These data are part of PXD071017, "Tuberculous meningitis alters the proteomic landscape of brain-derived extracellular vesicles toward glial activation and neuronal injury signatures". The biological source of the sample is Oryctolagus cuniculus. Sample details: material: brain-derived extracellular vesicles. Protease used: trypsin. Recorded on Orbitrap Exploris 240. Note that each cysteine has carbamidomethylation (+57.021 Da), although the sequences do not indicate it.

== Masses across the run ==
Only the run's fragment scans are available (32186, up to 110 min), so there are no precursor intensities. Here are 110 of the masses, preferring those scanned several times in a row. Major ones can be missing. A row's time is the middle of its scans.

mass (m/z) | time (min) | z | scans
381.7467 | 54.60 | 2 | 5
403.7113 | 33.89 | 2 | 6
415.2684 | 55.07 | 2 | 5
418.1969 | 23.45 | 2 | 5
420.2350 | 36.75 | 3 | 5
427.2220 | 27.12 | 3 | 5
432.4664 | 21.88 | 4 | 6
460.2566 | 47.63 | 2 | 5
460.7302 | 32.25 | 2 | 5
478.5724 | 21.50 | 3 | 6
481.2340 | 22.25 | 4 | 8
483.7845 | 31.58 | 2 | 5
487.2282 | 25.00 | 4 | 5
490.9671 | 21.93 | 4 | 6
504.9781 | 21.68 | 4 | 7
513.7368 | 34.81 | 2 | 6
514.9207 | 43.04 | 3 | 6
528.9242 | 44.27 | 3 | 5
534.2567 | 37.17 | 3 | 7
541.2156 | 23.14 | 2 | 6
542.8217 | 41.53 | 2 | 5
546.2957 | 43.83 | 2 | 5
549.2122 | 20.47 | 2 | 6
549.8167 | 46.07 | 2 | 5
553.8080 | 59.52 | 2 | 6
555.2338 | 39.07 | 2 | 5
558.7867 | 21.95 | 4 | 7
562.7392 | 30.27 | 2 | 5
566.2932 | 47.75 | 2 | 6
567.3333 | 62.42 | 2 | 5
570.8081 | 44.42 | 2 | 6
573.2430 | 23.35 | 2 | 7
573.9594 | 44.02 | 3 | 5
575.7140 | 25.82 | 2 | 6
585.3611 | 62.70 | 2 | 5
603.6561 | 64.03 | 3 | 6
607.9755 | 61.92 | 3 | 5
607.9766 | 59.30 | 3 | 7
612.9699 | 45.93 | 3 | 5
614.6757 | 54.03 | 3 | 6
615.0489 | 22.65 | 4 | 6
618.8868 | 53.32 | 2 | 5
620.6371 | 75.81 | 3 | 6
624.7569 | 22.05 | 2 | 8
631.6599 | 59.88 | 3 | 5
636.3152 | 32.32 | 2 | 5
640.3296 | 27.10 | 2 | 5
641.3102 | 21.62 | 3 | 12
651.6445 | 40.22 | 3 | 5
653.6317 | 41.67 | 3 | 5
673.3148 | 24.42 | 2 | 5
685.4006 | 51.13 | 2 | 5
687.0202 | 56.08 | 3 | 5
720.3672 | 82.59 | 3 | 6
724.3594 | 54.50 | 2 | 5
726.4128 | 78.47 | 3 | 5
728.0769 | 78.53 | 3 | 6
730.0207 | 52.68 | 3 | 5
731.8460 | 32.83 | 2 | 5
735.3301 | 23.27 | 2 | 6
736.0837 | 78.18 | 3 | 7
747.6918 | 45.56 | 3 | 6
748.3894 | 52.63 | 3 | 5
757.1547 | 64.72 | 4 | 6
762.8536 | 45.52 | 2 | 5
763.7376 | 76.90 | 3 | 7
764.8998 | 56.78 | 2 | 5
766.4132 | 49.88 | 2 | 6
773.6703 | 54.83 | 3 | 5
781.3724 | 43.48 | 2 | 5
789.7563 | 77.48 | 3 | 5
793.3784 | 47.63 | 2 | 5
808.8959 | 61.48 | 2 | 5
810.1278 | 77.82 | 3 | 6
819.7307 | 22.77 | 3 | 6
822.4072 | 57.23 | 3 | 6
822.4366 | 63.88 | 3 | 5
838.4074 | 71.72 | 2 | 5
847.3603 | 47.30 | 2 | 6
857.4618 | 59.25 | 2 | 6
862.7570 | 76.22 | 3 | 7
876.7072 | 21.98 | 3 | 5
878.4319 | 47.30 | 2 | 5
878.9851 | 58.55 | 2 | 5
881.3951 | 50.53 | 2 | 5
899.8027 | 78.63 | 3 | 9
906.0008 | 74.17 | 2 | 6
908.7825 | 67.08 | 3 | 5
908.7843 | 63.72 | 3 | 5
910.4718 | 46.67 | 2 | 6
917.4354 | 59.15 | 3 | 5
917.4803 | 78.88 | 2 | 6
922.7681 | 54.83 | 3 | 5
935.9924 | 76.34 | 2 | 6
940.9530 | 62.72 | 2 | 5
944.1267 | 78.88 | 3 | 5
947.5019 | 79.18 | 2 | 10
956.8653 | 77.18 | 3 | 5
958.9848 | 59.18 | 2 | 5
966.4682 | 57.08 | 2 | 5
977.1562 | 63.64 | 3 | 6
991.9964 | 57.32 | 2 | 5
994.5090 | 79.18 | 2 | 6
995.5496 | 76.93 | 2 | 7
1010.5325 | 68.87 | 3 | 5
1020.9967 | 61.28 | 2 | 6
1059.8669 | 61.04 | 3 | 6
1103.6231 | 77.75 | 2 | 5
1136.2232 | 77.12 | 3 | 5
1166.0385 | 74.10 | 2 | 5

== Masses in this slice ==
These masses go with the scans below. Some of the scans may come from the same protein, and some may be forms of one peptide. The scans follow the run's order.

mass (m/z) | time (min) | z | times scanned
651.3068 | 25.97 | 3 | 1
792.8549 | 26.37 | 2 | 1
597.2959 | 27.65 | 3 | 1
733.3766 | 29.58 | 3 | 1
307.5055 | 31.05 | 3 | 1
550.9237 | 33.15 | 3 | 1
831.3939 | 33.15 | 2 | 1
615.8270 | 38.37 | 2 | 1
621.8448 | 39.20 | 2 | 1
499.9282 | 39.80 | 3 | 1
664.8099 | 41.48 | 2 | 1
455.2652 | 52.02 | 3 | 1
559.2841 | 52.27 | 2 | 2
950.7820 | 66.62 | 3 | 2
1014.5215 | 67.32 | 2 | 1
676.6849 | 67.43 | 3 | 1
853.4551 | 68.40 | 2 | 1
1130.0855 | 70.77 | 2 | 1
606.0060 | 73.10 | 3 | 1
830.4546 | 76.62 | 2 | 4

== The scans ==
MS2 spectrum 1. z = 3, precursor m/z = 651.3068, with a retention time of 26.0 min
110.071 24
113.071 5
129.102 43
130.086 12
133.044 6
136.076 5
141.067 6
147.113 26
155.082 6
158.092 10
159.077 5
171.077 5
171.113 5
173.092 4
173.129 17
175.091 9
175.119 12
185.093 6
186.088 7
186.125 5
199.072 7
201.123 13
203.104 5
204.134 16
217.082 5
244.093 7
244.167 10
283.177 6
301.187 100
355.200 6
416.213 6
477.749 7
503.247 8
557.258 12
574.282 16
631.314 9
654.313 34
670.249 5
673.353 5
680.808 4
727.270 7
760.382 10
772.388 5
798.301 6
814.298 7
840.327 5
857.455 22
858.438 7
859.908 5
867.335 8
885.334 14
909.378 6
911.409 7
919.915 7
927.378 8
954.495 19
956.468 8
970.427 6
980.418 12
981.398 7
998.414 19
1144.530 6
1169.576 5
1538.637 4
Annotated peaks: 147.113 (y(1)) | 204.134 (y(2)) | 301.187 (y(3)) | 416.213 (y(4)) | 503.247 (y(5)) | 574.282 (y(6)) | 673.353 (y(7)) | 760.382 (y(8)) | 954.495 (y(10)) | 477.749 (y(10)²⁺) | 1169.576 (y(13)) | 919.915 (y(19)²⁺) | 201.123 (b(2)) | 927.378 (b(9)) | 998.414 (b(10)) | 129.102 (y(1)-H2O) | 130.086 (y(1)-NH3) | 186.125 (y(2)-H2O) | 283.177 (y(3)-H2O) | 557.258 (y(6)-NH3) | 909.378 (b(9)-H2O) | 980.418 (b(10)-H2O) | 981.398 (b(10)-NH3) | 680.808 (b(14)-H2O²⁺) | 173.129 (a(2)) | 970.427 (a(10)) | 141.067 (internal SA-H2O) | 155.082 (internal PG) | 159.077 (internal SA) | 171.113 (internal VA) | 185.093 (internal PS) | 199.072 (internal SE-H2O) | 217.082 (internal SE) | 355.200 (internal PSVA) | 110.071 (imm H)
Proposed sequence: ISEDSNHGSAPPSVASDPGK (confidence 99%)
Source protein: 1-phosphatidylinositol 4,5-bisphosphate phosphodiesterase (PLCB1, A0A5F9CT82)

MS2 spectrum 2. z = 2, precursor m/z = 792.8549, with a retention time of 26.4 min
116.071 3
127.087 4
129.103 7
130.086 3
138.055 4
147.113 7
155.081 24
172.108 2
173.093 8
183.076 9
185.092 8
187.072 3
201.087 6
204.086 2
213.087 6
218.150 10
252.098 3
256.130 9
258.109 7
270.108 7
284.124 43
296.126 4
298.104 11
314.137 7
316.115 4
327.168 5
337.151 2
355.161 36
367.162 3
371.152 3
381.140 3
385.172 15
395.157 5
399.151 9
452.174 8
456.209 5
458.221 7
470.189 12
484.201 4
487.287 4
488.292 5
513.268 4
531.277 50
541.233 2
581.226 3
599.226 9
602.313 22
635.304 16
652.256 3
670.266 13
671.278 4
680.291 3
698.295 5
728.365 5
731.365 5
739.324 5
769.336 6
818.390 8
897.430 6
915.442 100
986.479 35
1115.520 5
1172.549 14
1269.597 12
Annotated peaks: 147.113 (y(1)) | 218.150 (y(2)) | 531.277 (y(5)) | 602.313 (y(6)) | 731.365 (y(7)) | 818.390 (y(8)) | 915.442 (y(9)) | 458.221 (y(9)²⁺) | 986.479 (y(10)) | 1115.520 (y(11)) | 1172.549 (y(12)) | 1269.597 (y(13)) | 635.304 (y(13)²⁺) | 201.087 (b(2)) | 316.115 (b(3)) | 470.189 (b(5)) | 599.226 (b(6)) | 670.266 (b(7)) | 129.103 (y(1)-H2O) | 130.086 (y(1)-NH3) | 513.268 (y(5)-H2O) | 897.430 (y(9)-H2O) | 183.076 (b(2)-H2O) | 298.104 (b(3)-H2O) | 395.157 (b(4)-H2O) | 452.174 (b(5)-H2O) | 581.226 (b(6)-H2O) | 652.256 (b(7)-H2O) | 173.093 (a(2)) | 127.087 (internal PG-CO) | 155.081 (internal PG) | 185.092 (internal PS) | 187.072 (internal AD) | 213.087 (internal DP) | 256.130 (internal APS) | 258.109 (internal GEA) | 270.108 (internal DPG) | 284.124 (internal ADP) | 296.126 (internal PSE-H2O) | 314.137 (internal PSE) | 355.161 (internal PGEA) | 385.172 (internal EAPS) | 399.151 (internal DPGE)
Proposed sequence: EADPGEAPSEAPSEAK (confidence 99%)
Source protein: 1-phosphatidylinositol 4,5-bisphosphate phosphodiesterase (PLCB1, A0A5F9CT82)

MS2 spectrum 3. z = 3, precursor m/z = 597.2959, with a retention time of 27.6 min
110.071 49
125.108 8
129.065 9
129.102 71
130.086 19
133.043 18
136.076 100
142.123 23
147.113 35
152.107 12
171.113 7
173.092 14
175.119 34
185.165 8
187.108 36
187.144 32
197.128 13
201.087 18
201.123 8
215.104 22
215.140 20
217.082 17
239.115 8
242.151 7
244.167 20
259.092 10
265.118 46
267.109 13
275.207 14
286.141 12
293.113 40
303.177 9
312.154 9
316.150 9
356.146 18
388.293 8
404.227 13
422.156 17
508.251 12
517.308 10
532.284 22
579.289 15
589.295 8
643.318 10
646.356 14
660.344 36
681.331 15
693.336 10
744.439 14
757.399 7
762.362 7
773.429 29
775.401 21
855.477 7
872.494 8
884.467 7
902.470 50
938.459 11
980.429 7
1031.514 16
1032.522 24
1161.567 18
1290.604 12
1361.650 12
Annotated peaks: 147.113 (y(1)) | 275.207 (y(2)) | 388.293 (y(3)) | 744.439 (y(6)) | 872.494 (y(7)) | 1032.522 (y(8)) | 1161.567 (y(9)) | 1290.604 (y(10)) | 1361.650 (y(11)) | 681.331 (y(11)²⁺) | 215.140 (b(2)) | 129.102 (y(1)-H2O) | 130.086 (y(1)-NH3) | 855.477 (y(7)-NH3) | 508.251 (y(8)-NH3²⁺) | 197.128 (b(2)-H2O) | 312.154 (b(3)-H2O) | 187.144 (a(2)) | 286.141 (internal DVA) | 316.150 (internal TDV) | 133.043 (imm C(cam))
Proposed sequence: LTDVAEECQNNQLKK (confidence 99%)
Source protein: 1-phosphatidylinositol 4,5-bisphosphate phosphodiesterase (PLCB1, A0A5F9CT82)
Another precursor seems to contribute: YEELQQTAGR [z=2] - 175.119 (y(1)) | 293.113 (b(2)) | 303.177 (y(3)) | 404.227 (y(4)) | 422.156 (b(3)) | 532.284 (y(5)) | 660.344 (y(6)) | 773.429 (y(7)) | 902.470 (y(8)) | 1031.514 (y(9))

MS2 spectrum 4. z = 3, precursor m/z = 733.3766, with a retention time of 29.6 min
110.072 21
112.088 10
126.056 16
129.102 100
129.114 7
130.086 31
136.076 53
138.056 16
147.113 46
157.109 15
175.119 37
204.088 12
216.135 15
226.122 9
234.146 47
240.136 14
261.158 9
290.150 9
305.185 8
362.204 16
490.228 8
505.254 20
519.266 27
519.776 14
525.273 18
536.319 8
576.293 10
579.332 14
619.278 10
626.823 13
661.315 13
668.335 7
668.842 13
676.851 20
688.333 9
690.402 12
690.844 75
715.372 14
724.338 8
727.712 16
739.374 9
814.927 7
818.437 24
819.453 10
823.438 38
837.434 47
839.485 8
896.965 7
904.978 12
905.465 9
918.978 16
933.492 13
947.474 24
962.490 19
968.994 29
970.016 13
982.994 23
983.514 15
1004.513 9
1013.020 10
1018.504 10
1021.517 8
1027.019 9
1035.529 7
Annotated peaks: 147.113 (y(1)) | 234.146 (y(2)) | 305.185 (y(3)) | 362.204 (y(4)) | 525.273 (y(5)) | 818.437 (y(8)) | 1021.517 (y(19)²⁺) | 519.266 (b(9)²⁺) | 576.293 (b(10)²⁺) | 626.823 (b(11)²⁺) | 690.844 (b(12)²⁺) | 739.374 (b(13)²⁺) | 837.434 (b(15)²⁺) | 918.978 (b(16)²⁺) | 947.474 (b(17)²⁺) | 982.994 (b(18)²⁺) | 129.102 (y(1)-H2O) | 130.086 (y(1)-NH3) | 216.135 (y(2)-H2O) | 905.465 (b(8)-NH3) | 129.114 (a(1)) | 727.712 (parent-NH3³⁺) | 226.122 (internal QP) | 112.088 (imm R-NH3) | 136.076 (imm Y)
Proposed sequence: RPVGQMRPDNTQPPVYGASK (confidence 99%)
Source protein: Fumarylacetoacetase (FAH, G1SM91)

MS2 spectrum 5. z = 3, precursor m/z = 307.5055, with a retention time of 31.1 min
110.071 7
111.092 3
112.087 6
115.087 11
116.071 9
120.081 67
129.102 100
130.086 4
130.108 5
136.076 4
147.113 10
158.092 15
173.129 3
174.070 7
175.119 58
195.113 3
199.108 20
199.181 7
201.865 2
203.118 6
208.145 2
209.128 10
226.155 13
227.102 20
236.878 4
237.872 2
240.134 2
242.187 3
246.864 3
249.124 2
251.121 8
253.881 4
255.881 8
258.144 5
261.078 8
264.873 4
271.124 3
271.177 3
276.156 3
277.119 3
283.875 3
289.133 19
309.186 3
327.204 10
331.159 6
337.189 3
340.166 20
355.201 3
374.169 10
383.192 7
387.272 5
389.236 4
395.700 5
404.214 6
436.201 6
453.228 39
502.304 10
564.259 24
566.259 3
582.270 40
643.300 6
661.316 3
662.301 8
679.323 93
Annotated peaks: 175.119 (y(1)) | 453.228 (y(3)) | 582.270 (y(4)) | 679.323 (y(5)) | 340.166 (y(5)²⁺) | 404.214 (y(6)²⁺) | 242.187 (b(2)) | 158.092 (y(1)-NH3) | 289.133 (y(2)-NH3) | 436.201 (y(3)-NH3) | 564.259 (y(4)-H2O) | 661.316 (y(5)-H2O) | 662.301 (y(5)-NH3) | 331.159 (y(5)-H2O²⁺) | 395.700 (y(6)-NH3²⁺) | 199.108 (internal PE-CO) | 226.155 (internal KP) | 227.102 (internal PE) | 249.124 (internal EF-CO) | 277.119 (internal EF) | 337.189 (internal KPE-H2O) | 355.201 (internal KPE) | 374.169 (internal PEF) | 112.087 (imm R-NH3) | 120.081 (imm F)
Proposed sequence: LKPEFMR (confidence 98%)
Source protein: 1-phosphatidylinositol 4,5-bisphosphate phosphodiesterase (PLCB1, A0A5F9CT82)

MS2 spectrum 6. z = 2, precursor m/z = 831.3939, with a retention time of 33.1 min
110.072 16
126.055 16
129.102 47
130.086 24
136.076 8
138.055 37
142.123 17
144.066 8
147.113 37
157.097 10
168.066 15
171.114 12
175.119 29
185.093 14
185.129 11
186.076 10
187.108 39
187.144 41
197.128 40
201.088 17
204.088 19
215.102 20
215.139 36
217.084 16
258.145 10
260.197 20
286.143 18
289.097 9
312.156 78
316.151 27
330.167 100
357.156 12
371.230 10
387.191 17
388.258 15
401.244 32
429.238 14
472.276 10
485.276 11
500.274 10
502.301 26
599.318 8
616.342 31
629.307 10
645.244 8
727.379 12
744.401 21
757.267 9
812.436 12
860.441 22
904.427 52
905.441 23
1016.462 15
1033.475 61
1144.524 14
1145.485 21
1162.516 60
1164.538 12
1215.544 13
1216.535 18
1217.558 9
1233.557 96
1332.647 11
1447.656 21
Against scan 3, the neutral mass is about 128.09 Da lighter. Shared peaks include that scan's b(2) and y(1). Moved by the same mass: that scan's y(3) to 260.197 (y(2) here), y(6) to 616.342 (y(5) here), y(7) to 744.401 (y(6) here), y(8) to 904.427 (y(7) here), y(9) to 1033.475 (y(8) here).
Annotated peaks: 147.113 (y(1)) | 260.197 (y(2)) | 388.258 (y(3)) | 502.301 (y(4)) | 616.342 (y(5)) | 744.401 (y(6)) | 904.427 (y(7)) | 1033.475 (y(8)) | 1162.516 (y(9)) | 1233.557 (y(10)) | 1447.656 (y(12)) | 215.139 (b(2)) | 330.167 (b(3)) | 429.238 (b(4)) | 500.274 (b(5)) | 629.307 (b(6)) | 129.102 (y(1)-H2O) | 130.086 (y(1)-NH3) | 371.230 (y(3)-NH3) | 485.276 (y(4)-NH3) | 599.318 (y(5)-NH3) | 727.379 (y(6)-NH3) | 1016.462 (y(8)-NH3) | 1144.524 (y(9)-H2O) | 1145.485 (y(9)-NH3) | 1215.544 (y(10)-H2O) | 1216.535 (y(10)-NH3) | 197.128 (b(2)-H2O) | 312.156 (b(3)-H2O) | 187.144 (a(2)) | 472.276 (a(5)) | 171.114 (internal VA) | 187.108 (internal DV-CO) | 201.088 (internal AE) | 215.102 (internal DV) | 217.084 (internal TD) | 289.097 (internal CQ) | 316.151 (internal TDV) | 387.191 (internal TDVA)
Proposed sequence: LTDVAEECQNNQLK (confidence 99%)
Source protein: 1-phosphatidylinositol 4,5-bisphosphate phosphodiesterase (PLCB1, A0A5F9CT82)

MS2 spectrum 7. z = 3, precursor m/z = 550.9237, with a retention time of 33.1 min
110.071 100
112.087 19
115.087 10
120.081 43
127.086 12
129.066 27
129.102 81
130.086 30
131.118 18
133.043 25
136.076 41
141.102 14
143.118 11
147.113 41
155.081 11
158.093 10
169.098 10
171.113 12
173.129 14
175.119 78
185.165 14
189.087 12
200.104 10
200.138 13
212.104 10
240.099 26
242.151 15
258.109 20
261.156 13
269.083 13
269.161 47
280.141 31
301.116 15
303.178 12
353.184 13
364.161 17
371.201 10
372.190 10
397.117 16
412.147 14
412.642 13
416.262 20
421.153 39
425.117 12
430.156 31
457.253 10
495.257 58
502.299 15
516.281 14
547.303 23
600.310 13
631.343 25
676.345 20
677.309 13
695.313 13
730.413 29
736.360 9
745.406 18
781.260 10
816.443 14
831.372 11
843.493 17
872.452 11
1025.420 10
Annotated peaks: 269.161 (y(2)) | 495.257 (y(4)) | 280.141 (b(3)) | 695.313 (b(8)) | 677.309 (b(8)-H2O) | 1025.420 (b(11)-H2O) | 115.087 (a(2)) | 364.161 (internal PEH) | 110.071 (imm H) | 133.043 (imm C(cam))
Proposed sequence: AAHPSSGSCTSIPEHL (confidence 90%)
Source protein: Cystathionine gamma-lyase (CTH, G1ST90)

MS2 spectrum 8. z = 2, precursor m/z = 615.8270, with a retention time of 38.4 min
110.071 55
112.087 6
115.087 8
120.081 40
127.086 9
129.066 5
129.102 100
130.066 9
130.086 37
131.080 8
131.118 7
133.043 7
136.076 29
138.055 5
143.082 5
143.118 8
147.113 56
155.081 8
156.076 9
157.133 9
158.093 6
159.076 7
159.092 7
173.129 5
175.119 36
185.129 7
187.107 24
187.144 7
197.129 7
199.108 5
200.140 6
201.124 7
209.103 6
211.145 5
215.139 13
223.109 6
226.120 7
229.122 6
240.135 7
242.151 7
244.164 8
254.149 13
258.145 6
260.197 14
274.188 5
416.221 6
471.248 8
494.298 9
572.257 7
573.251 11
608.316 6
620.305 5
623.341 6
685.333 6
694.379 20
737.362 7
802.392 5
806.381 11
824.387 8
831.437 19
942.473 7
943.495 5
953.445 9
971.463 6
Annotated peaks: 147.113 (y(1)) | 260.197 (y(2)) | 494.298 (y(4)) | 623.341 (y(5)) | 694.379 (y(6)) | 831.437 (y(7)) | 416.221 (y(7)²⁺) | 159.076 (b(2)) | 608.316 (b(6)) | 737.362 (b(7)) | 824.387 (b(8)) | 971.463 (b(9)) | 129.102 (y(1)-H2O) | 130.086 (y(1)-NH3) | 942.473 (y(8)-NH3) | 471.248 (y(8)-H2O²⁺) | 254.149 (b(3)-H2O) | 806.381 (b(8)-H2O) | 953.445 (b(9)-H2O) | 131.080 (a(2)) | 244.164 (a(3)) | 187.144 (internal TL-CO) | 197.129 (internal TL-H2O) | 209.103 (internal HA) | 215.139 (internal TL) | 242.151 (internal LQ) | 110.071 (imm H) | 120.081 (imm F)
Proposed sequence: GTLQHAESFLK (confidence 99%)
Source protein: Cystathionine gamma-lyase (CTH, G1ST90)

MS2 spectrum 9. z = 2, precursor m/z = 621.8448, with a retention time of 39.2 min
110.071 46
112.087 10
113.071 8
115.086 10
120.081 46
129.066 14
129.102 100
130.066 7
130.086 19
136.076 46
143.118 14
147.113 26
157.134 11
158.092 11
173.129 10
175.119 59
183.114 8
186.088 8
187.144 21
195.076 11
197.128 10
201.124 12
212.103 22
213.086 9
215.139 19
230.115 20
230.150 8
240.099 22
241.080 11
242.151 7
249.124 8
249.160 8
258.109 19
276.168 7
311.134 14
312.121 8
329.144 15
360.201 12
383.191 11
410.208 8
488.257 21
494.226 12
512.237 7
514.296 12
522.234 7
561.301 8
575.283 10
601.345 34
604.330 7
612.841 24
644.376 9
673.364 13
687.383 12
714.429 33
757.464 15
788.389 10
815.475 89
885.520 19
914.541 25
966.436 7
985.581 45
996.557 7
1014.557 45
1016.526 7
Annotated peaks: 175.119 (y(1)) | 360.201 (y(3)) | 488.257 (y(4)) | 601.345 (y(5)) | 714.429 (y(6)) | 815.475 (y(7)) | 914.541 (y(8)) | 985.581 (y(9)) | 258.109 (b(2)) | 329.144 (b(3)) | 158.092 (y(1)-NH3) | 240.099 (b(2)-H2O) | 241.080 (b(2)-NH3) | 311.134 (b(3)-H2O) | 312.121 (b(3)-NH3) | 410.208 (b(4)-H2O) | 512.237 (b(5)-NH3) | 230.115 (a(2)) | 612.841 (parent-H2O²⁺) | 112.087 (imm R-NH3)
Proposed sequence: QEAVTLLQGQR (confidence 99%)
Source protein: 14-3-3 protein epsilon (YWHAE, A0A5F9DHA9)

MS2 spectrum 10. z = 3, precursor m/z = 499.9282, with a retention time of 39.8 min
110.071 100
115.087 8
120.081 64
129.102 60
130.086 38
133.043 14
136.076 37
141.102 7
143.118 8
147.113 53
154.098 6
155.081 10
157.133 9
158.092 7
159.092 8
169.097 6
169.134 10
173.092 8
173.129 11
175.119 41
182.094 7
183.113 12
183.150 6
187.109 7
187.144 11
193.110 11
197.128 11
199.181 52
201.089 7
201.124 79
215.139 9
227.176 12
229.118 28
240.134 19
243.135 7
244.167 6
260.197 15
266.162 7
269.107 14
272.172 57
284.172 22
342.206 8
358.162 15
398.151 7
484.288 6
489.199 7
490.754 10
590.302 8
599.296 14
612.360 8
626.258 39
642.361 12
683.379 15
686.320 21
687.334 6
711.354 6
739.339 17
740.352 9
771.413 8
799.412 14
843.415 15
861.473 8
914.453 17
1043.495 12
Annotated peaks: 147.113 (y(1)) | 284.172 (y(2)) | 484.288 (y(4)) | 683.379 (y(6)) | 843.415 (y(7)) | 914.453 (y(8)) | 1043.495 (y(9)) | 227.176 (b(2)) | 342.206 (b(3)) | 129.102 (y(1)-H2O) | 130.086 (y(1)-NH3) | 266.162 (y(2)-H2O) | 199.181 (a(2)) | 358.162 (internal DIE) | 110.071 (imm H) | 133.043 (imm C(cam))
Proposed sequence: IIDIEACAQTVHK (confidence 99%)
Source protein: Cystathionine gamma-lyase (CTH, G1ST90)

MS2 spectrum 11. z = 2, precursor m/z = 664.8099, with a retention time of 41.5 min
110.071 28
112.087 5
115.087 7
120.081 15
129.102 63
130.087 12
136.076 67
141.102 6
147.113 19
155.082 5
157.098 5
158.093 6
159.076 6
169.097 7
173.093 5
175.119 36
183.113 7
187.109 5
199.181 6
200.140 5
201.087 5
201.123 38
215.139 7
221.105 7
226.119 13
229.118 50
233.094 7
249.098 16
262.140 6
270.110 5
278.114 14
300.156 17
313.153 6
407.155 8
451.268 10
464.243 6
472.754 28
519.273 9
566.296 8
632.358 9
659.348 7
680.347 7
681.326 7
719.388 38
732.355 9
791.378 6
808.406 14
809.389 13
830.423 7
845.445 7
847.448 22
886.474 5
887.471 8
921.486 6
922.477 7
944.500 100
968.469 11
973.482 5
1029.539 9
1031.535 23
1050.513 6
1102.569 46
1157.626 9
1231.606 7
Annotated peaks: 175.119 (y(1)) | 451.268 (y(3)) | 566.296 (y(4)) | 681.326 (y(5)) | 809.389 (y(6)) | 922.477 (y(7)) | 278.114 (b(2)) | 407.155 (b(3)) | 158.093 (y(1)-NH3) | 791.378 (y(6)-H2O) | 112.087 (imm R-NH3) | 136.076 (imm Y)
Proposed sequence: YNEIQN[Deamidated]DYLR (confidence 65%) or YNEIQNDYLR as its M+1 isotope (confidence 25%) or YN[Deamidated]EIQNDYLR (confidence 5%)
Source protein: 1-phosphatidylinositol 4,5-bisphosphate phosphodiesterase (PLCB1, A0A5F9CT82)

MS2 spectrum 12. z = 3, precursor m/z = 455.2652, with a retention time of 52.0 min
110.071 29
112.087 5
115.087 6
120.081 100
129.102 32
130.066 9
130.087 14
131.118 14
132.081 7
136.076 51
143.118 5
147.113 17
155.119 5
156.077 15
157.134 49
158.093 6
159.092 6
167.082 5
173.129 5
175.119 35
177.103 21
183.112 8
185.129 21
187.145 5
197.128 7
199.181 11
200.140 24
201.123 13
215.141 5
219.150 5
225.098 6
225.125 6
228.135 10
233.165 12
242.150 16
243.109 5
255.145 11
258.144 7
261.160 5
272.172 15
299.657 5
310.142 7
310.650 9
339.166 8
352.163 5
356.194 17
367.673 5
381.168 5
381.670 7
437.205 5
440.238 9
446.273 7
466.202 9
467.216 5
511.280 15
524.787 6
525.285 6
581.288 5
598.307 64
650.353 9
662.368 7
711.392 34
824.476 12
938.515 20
Annotated peaks: 175.119 (y(1)) | 440.238 (y(4)) | 511.280 (y(5)) | 598.307 (y(6)) | 299.657 (y(6)²⁺) | 711.392 (y(7)) | 824.476 (y(8)) | 938.515 (y(9)) | 185.129 (b(2)) | 158.093 (y(1)-NH3) | 524.787 (y(10)-H2O²⁺) | 157.134 (a(2)) | 356.194 (internal LQN) | 110.071 (imm H) | 112.087 (imm R-NH3) | 525.285 (y(10)-H2O²⁺ 13C)
Proposed sequence: ALLQNLLSAGHAR (confidence 99%)
Source protein: Fumarylacetoacetase (FAH, G1SM91)

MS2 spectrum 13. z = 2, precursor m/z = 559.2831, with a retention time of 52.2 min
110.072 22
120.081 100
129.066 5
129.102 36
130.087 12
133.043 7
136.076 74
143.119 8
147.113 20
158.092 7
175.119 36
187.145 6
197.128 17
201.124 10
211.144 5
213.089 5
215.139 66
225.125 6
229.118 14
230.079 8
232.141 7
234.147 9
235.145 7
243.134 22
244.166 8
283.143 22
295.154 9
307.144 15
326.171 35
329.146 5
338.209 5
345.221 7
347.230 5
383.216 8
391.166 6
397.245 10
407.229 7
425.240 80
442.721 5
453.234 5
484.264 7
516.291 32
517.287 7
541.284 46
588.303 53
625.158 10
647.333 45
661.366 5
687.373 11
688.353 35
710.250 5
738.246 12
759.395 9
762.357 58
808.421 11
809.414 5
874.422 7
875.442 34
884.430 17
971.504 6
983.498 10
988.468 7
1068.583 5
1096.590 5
Annotated peaks: 175.119 (y(1)) | 232.141 (y(2)) | 345.221 (y(3)) | 516.291 (y(5)) | 647.333 (y(6)) | 762.357 (y(7)) | 875.442 (y(8)) | 243.134 (b(2)) | 158.092 (y(1)-NH3) | 971.504 (y(9)-NH3) | 225.125 (b(2)-H2O) | 338.209 (b(3)-H2O) | 453.234 (b(4)-H2O) | 215.139 (a(2))
Proposed sequence: ELLDMGNIGR (confidence 90%)
Source protein: 1-phosphatidylinositol 4,5-bisphosphate phosphodiesterase (PLCB1, A0A5F9CT82)

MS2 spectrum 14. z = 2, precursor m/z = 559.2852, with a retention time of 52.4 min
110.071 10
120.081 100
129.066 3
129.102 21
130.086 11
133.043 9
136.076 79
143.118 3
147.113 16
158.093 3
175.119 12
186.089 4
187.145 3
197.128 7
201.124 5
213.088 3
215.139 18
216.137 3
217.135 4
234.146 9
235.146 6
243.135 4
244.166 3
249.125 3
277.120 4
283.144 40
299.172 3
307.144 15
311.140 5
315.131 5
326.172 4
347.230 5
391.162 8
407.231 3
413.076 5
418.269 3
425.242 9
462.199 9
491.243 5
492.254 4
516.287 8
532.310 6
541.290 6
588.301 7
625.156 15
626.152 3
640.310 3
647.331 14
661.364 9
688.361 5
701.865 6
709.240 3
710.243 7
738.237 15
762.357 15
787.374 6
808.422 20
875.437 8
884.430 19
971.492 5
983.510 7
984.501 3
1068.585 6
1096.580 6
Same precursor as scan 13 and at about the same time. Shared peaks include that scan's b(2), y(1), y(5), y(6), y(7) and y(8).
Annotated peaks: 175.119 (y(1)) | 516.287 (y(5)) | 647.331 (y(6)) | 762.357 (y(7)) | 875.437 (y(8)) | 243.135 (b(2)) | 158.093 (y(1)-NH3) | 971.492 (y(9)-NH3) | 215.139 (a(2))
Proposed sequence: ELLDMGNIGR (confidence 90%)
Source protein: 1-phosphatidylinositol 4,5-bisphosphate phosphodiesterase (PLCB1, A0A5F9CT82)

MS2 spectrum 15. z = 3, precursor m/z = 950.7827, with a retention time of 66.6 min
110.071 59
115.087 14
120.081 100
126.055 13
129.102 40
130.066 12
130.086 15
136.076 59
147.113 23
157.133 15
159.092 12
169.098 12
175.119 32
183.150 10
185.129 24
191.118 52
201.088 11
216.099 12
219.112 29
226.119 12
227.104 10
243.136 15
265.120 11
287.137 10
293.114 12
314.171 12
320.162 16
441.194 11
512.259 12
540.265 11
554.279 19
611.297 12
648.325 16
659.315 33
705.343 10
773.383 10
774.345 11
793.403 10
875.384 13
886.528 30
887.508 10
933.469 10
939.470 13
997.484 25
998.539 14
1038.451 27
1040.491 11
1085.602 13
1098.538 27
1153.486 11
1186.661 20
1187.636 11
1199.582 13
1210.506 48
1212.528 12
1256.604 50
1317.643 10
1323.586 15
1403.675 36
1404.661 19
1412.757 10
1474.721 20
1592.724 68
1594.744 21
Annotated peaks: 175.119 (y(1)) | 659.315 (y(5)) | 774.345 (y(6)) | 875.384 (y(7)) | 1038.451 (y(8)) | 1153.486 (y(9)) | 1210.506 (y(10)) | 1323.586 (y(11)) | 1592.724 (y(14)) | 219.112 (b(2)) | 320.162 (b(3)) | 705.343 (b(7)) | 191.118 (a(2)) | 169.098 (internal PA) | 216.099 (internal SQ) | 265.120 (internal YT) | 287.137 (internal SQA) | 441.194 (internal ATMH) | 110.071 (imm H) | 120.081 (imm F) | 136.076 (imm Y)
Proposed sequence: AFTSQAVATMHLPATIGDYTDFYSSR (confidence 90%)
Source protein: Fumarylacetoacetase (FAH, G1SM91)

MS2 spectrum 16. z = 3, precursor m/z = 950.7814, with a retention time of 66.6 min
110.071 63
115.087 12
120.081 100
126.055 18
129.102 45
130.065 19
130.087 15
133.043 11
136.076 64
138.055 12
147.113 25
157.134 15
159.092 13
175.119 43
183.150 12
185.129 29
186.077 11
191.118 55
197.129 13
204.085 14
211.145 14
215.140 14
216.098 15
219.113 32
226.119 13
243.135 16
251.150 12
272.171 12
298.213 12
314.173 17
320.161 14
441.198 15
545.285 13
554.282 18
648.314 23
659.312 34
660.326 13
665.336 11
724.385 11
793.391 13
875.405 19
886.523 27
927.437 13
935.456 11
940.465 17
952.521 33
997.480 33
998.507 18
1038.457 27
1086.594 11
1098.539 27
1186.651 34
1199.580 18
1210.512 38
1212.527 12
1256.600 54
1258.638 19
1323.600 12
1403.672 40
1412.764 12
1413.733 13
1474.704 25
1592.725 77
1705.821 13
Same precursor as scan 15 and at about the same time. The peaks in common include scan 15's b(3), y(1), y(5), y(7), y(8), y(10), y(11) and y(14).
Annotated peaks: 175.119 (y(1)) | 659.312 (y(5)) | 875.405 (y(7)) | 1038.457 (y(8)) | 1210.512 (y(10)) | 1323.600 (y(11)) | 1592.725 (y(14)) | 1705.821 (y(15)) | 219.113 (b(2)) | 320.161 (b(3)) | 1258.638 (b(12)) | 191.118 (a(2)) | 183.150 (internal LP-CO) | 197.129 (internal TI-H2O) | 211.145 (internal LP) | 215.140 (internal TI) | 216.098 (internal SQ) | 251.150 (internal HL) | 110.071 (imm H) | 120.081 (imm F) | 136.076 (imm Y)
Proposed sequence: AFTSQAVATMHLPATIGDYTDFYSSR (confidence 90%)
Source protein: Fumarylacetoacetase (FAH, G1SM91)

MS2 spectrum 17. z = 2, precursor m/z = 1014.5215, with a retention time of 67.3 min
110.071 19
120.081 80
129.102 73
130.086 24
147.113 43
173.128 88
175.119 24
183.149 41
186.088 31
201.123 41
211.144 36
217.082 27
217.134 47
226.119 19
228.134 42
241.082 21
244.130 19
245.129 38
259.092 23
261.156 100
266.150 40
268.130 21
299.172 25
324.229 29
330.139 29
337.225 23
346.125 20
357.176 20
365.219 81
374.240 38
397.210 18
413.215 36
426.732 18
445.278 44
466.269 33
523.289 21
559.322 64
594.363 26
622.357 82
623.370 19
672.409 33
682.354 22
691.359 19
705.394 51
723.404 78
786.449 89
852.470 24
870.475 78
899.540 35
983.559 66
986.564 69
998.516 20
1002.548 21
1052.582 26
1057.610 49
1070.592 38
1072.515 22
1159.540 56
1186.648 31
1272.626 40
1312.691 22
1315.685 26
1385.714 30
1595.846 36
Annotated peaks: 147.113 (y(1)) | 682.354 (y(6)) | 1072.515 (y(9)) | 1159.540 (y(10)) | 1272.626 (y(11)) | 1385.714 (y(12)) | 1595.846 (y(14)) | 129.102 (y(1)-H2O) | 130.086 (y(1)-NH3) | 268.130 (b(3)-H2O) | 110.071 (imm H) | 120.081 (imm F)
Proposed sequence: TSPFPILLSFENHVDSPK (confidence 90%)
Source protein: 1-phosphatidylinositol 4,5-bisphosphate phosphodiesterase (PLCB1, A0A5F9CT82)
Another precursor seems to contribute: TVPPAVTGVTFLSGGQSEEEASINLNAINK [z=3] - 201.123 (b(2)) | 261.156 (y(2)) | 374.240 (y(3)) | 445.278 (y(4)) | 466.269 (b(5)) | 559.322 (y(5)) | 672.409 (y(6)) | 723.404 (b(8)) | 786.449 (y(7)) | 899.540 (y(8)) | 986.564 (y(9)) | 1057.610 (y(10)) | 1070.592 (b(11)) | 1186.648 (y(11)) | 1315.685 (y(12))

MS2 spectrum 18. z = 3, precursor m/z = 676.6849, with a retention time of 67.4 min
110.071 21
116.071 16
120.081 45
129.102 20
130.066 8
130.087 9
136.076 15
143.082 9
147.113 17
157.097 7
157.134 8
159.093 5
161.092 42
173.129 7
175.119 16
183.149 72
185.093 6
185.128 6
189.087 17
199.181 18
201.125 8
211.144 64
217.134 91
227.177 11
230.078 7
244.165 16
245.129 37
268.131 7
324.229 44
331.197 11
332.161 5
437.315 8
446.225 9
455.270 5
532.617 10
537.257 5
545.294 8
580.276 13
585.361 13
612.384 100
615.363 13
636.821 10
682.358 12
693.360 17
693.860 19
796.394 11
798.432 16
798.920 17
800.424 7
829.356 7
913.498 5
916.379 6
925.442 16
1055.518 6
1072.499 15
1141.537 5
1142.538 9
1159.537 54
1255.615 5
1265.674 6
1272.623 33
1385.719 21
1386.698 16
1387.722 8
Same neutral mass as scan 17, at another charge and at about the same time. Shared peaks include that scan's y(1), y(6), y(9), y(10), y(11) and y(12).
Annotated peaks: 147.113 (y(1)) | 244.165 (y(2)) | 331.197 (y(3)) | 446.225 (y(4)) | 545.294 (y(5)) | 682.358 (y(6)) | 796.394 (y(7)) | 925.442 (y(8)) | 1072.499 (y(9)) | 1159.537 (y(10)) | 580.276 (y(10)²⁺) | 1272.623 (y(11)) | 636.821 (y(11)²⁺) | 1385.719 (y(12)) | 693.360 (y(12)²⁺) | 798.432 (y(14)²⁺) | 189.087 (b(2)) | 129.102 (y(1)-H2O) | 130.087 (y(1)-NH3) | 157.097 (y(3)-H2O²⁺) | 1141.537 (y(10)-H2O) | 1255.615 (y(11)-NH3) | 268.131 (b(3)-H2O) | 161.092 (a(2)) | 324.229 (internal PIL) | 332.161 (internal SPF) | 437.315 (internal PILL) | 455.270 (internal PFPI) | 110.071 (imm H) | 120.081 (imm F) | 693.860 (y(12)²⁺ 13C)
Proposed sequence: TSPFPILLSFENHVDSPK (confidence 99%)
Source protein: 1-phosphatidylinositol 4,5-bisphosphate phosphodiesterase (PLCB1, A0A5F9CT82)

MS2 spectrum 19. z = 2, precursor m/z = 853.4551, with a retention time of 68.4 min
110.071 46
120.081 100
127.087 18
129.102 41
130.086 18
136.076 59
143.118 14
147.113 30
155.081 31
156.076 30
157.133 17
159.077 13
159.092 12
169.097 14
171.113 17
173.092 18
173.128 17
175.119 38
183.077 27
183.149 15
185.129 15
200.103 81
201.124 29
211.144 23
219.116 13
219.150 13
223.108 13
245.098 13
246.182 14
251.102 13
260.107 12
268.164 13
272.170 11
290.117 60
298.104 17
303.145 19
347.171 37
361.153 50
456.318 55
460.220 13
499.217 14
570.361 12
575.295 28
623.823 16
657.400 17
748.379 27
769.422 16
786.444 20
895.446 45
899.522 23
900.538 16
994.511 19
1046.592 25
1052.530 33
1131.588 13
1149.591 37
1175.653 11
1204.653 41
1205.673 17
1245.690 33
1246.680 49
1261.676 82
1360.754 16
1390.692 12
Annotated peaks: 147.113 (y(1)) | 246.182 (y(2)) | 456.318 (y(4)) | 570.361 (y(5)) | 657.400 (y(6)) | 786.444 (y(7)) | 899.522 (y(8)) | 1046.592 (y(9)) | 1245.690 (y(11)) | 159.077 (b(2)) | 290.117 (b(3)) | 361.153 (b(4)) | 460.220 (b(5)) | 129.102 (y(1)-H2O) | 130.086 (y(1)-NH3) | 260.107 (internal GMA) | 347.171 (internal AQF) | 120.081 (imm F)
Proposed sequence: TGMAVAQFLESNPLVK as its M+1 isotope (confidence 95%)
Source protein: Cystathionine gamma-lyase (CTH, G1ST90)

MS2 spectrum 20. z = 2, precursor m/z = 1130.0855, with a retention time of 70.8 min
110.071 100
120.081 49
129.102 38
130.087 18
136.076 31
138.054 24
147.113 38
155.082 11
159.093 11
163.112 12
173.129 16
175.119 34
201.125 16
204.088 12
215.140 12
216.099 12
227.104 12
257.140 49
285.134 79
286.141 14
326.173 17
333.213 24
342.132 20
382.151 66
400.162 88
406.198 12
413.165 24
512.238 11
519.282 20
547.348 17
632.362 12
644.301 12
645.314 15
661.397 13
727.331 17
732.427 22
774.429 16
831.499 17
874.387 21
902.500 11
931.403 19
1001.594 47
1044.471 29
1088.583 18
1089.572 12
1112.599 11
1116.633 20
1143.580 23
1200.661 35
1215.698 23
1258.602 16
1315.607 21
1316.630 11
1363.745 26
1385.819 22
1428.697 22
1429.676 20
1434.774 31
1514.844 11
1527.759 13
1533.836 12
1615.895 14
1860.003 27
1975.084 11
Annotated peaks: 147.113 (y(1)) | 333.213 (y(3)) | 547.348 (y(5)) | 661.397 (y(6)) | 732.427 (y(7)) | 831.499 (y(8)) | 1001.594 (y(10)) | 1116.633 (y(11)) | 1215.698 (y(12)) | 1385.819 (y(14)) | 1514.844 (y(15)) | 1615.895 (y(16)) | 1860.003 (y(18)) | 285.134 (b(2)) | 400.162 (b(3)) | 874.387 (b(7)) | 931.403 (b(8)) | 1044.471 (b(9)) | 1315.607 (b(12)) | 1428.697 (b(13)) | 1527.759 (b(14)) | 129.102 (y(1)-H2O) | 130.087 (y(1)-NH3) | 382.151 (b(3)-H2O) | 727.331 (b(6)-H2O) | 257.140 (a(2)) | 215.140 (internal TL) | 216.099 (internal NT) | 286.141 (internal DGI) | 110.071 (imm H) | 120.081 (imm F)
Proposed sequence: HFDPFTEGIVDGIVANTLSVK (confidence 99%)
Source protein: 1-phosphatidylinositol 4,5-bisphosphate phosphodiesterase (PLCB1, A0A5F9CT82)
Another precursor seems to contribute: SINPDEAVAYGAAVQAAILSGDK [z=2] - 201.125 (b(2)) | 406.198 (y(4)) | 519.282 (y(5)) | 632.362 (y(6)) | 902.500 (y(9)) | 1200.661 (y(13)) | 1533.836 (y(16))

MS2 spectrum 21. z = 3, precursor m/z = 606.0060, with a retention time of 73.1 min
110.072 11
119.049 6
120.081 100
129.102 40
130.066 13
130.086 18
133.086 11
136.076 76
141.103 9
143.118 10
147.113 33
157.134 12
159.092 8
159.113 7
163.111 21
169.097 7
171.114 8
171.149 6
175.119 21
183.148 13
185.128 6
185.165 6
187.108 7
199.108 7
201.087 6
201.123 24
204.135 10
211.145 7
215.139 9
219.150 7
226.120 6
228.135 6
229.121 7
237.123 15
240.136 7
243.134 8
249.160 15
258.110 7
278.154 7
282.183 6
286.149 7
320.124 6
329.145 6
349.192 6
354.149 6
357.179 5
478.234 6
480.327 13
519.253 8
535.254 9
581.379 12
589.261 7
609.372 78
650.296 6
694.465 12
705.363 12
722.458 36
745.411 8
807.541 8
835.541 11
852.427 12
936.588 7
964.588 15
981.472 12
Annotated peaks: 147.113 (y(1)) | 278.154 (y(2)) | 349.192 (y(3)) | 478.234 (y(4)) | 705.363 (y(6)) | 852.427 (y(7)) | 981.472 (y(8)) | 480.327 (b(4)) | 609.372 (b(5)) | 722.458 (b(6)) | 835.541 (b(7)) | 964.588 (b(8)) | 129.102 (y(1)-H2O) | 130.086 (y(1)-NH3) | 589.261 (y(5)-NH3) | 175.119 (b(3)-H2O²⁺) | 581.379 (a(5)) | 694.465 (a(6)) | 807.541 (a(7)) | 936.588 (a(8)) | 183.148 (internal LP-CO) | 201.087 (internal EA) | 211.145 (internal LP) | 215.139 (internal LE-CO) | 228.135 (internal VQ) | 243.134 (internal LE) | 258.110 (internal QE) | 329.145 (internal QEA) | 357.179 (internal VQE) | 120.081 (imm F)
Proposed sequence: RLPLEILEFVQEAMK (confidence 99%)
Source protein: 1-phosphatidylinositol 4,5-bisphosphate phosphodiesterase (PLCB1, A0A5F9CT82)

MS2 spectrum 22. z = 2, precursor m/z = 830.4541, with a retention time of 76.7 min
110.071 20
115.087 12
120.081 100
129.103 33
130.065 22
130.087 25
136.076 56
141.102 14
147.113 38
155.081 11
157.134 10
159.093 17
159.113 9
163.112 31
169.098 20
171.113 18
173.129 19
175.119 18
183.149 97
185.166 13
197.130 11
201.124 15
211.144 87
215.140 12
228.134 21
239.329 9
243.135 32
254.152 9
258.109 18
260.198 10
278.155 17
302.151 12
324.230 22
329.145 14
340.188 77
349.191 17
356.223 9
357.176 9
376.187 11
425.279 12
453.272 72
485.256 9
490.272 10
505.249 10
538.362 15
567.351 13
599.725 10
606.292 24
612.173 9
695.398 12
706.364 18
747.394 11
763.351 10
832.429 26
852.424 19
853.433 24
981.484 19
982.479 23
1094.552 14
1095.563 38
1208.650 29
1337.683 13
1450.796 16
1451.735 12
Compared with scan 21, this peptide measures about 156.10 Da lighter. The peaks in common include that scan's y(1), y(2), y(3), y(7) and y(8). Shifted by that mass: that scan's b(4) to 324.230 (b(3) here), b(5) to 453.272 (b(4) here).
Annotated peaks: 147.113 (y(1)) | 278.155 (y(2)) | 349.191 (y(3)) | 606.292 (y(5)) | 852.424 (y(7)) | 981.484 (y(8)) | 1094.552 (y(9)) | 211.144 (b(2)) | 324.230 (b(3)) | 453.272 (b(4)) | 129.103 (y(1)-H2O) | 130.087 (y(1)-NH3) | 183.149 (a(2)) | 425.279 (a(4)) | 329.145 (internal QEA) | 340.188 (internal PLE) | 357.176 (internal VQE) | 376.187 (internal EFV) | 695.398 (internal PLEILE) | 120.081 (imm F) | 982.479 (y(8) 13C)
Proposed sequence: LPLEILEFVQEAMK (confidence 99%)
Source protein: 1-phosphatidylinositol 4,5-bisphosphate phosphodiesterase (PLCB1, A0A5F9CT82)

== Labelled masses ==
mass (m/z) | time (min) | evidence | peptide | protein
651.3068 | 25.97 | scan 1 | ISEDSNHGSAPPSVASDPGK | PLCB1
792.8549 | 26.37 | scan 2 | EADPGEAPSEAPSEAK | PLCB1
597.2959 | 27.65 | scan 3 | LTDVAEECQNNQLKK | PLCB1
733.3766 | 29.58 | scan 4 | RPVGQMRPDNTQPPVYGASK | FAH
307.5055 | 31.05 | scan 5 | LKPEFMR | PLCB1
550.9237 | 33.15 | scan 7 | AAHPSSGSCTSIPEHL | CTH
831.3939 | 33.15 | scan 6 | LTDVAEECQNNQLK | PLCB1
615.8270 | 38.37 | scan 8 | GTLQHAESFLK | CTH
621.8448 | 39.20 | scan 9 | QEAVTLLQGQR | YWHAE
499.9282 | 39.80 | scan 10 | IIDIEACAQTVHK | CTH
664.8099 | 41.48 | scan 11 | YNEIQN[Deamidated]DYLR (modification uncertain) | PLCB1
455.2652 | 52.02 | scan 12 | ALLQNLLSAGHAR | FAH
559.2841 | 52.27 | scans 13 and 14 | ELLDMGNIGR | PLCB1
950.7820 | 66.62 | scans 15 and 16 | AFTSQAVATMHLPATIGDYTDFYSSR | FAH
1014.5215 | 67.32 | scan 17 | TSPFPILLSFENHVDSPK | PLCB1
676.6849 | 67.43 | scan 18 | TSPFPILLSFENHVDSPK | PLCB1
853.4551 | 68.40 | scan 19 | TGMAVAQFLESNPLVK as its M+1 isotope | CTH
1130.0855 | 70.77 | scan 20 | HFDPFTEGIVDGIVANTLSVK | PLCB1
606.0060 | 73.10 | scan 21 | RLPLEILEFVQEAMK | PLCB1
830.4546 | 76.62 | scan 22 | LPLEILEFVQEAMK | PLCB1

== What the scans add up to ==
- Scans 1, 2, 3, 5, 6, 11, 13, 14, 17, 18, 20, 21 and 22: 11 peptides of 1-phosphatidylinositol 4,5-bisphosphate phosphodiesterase (PLCB1, A0A5F9CT82). These scans cover residues 88-97, 402-419, 649-655, 660-680, 840-855, 951-960, 1041-1055, 1155-1169 and 1172-1191 of its 1215 residues.
- Scans 4, 12, 15 and 16: 3 peptides of Fumarylacetoacetase (FAH, G1SM91). These scans cover residues 74-86, 97-122 and 166-185 of its 402 residues.
- Scans 7, 8, 10 and 19: 4 peptides of Cystathionine gamma-lyase (CTH, G1ST90). These scans cover residues 166-178, 272-287, 320-330 and 396-411 of its 411 residues.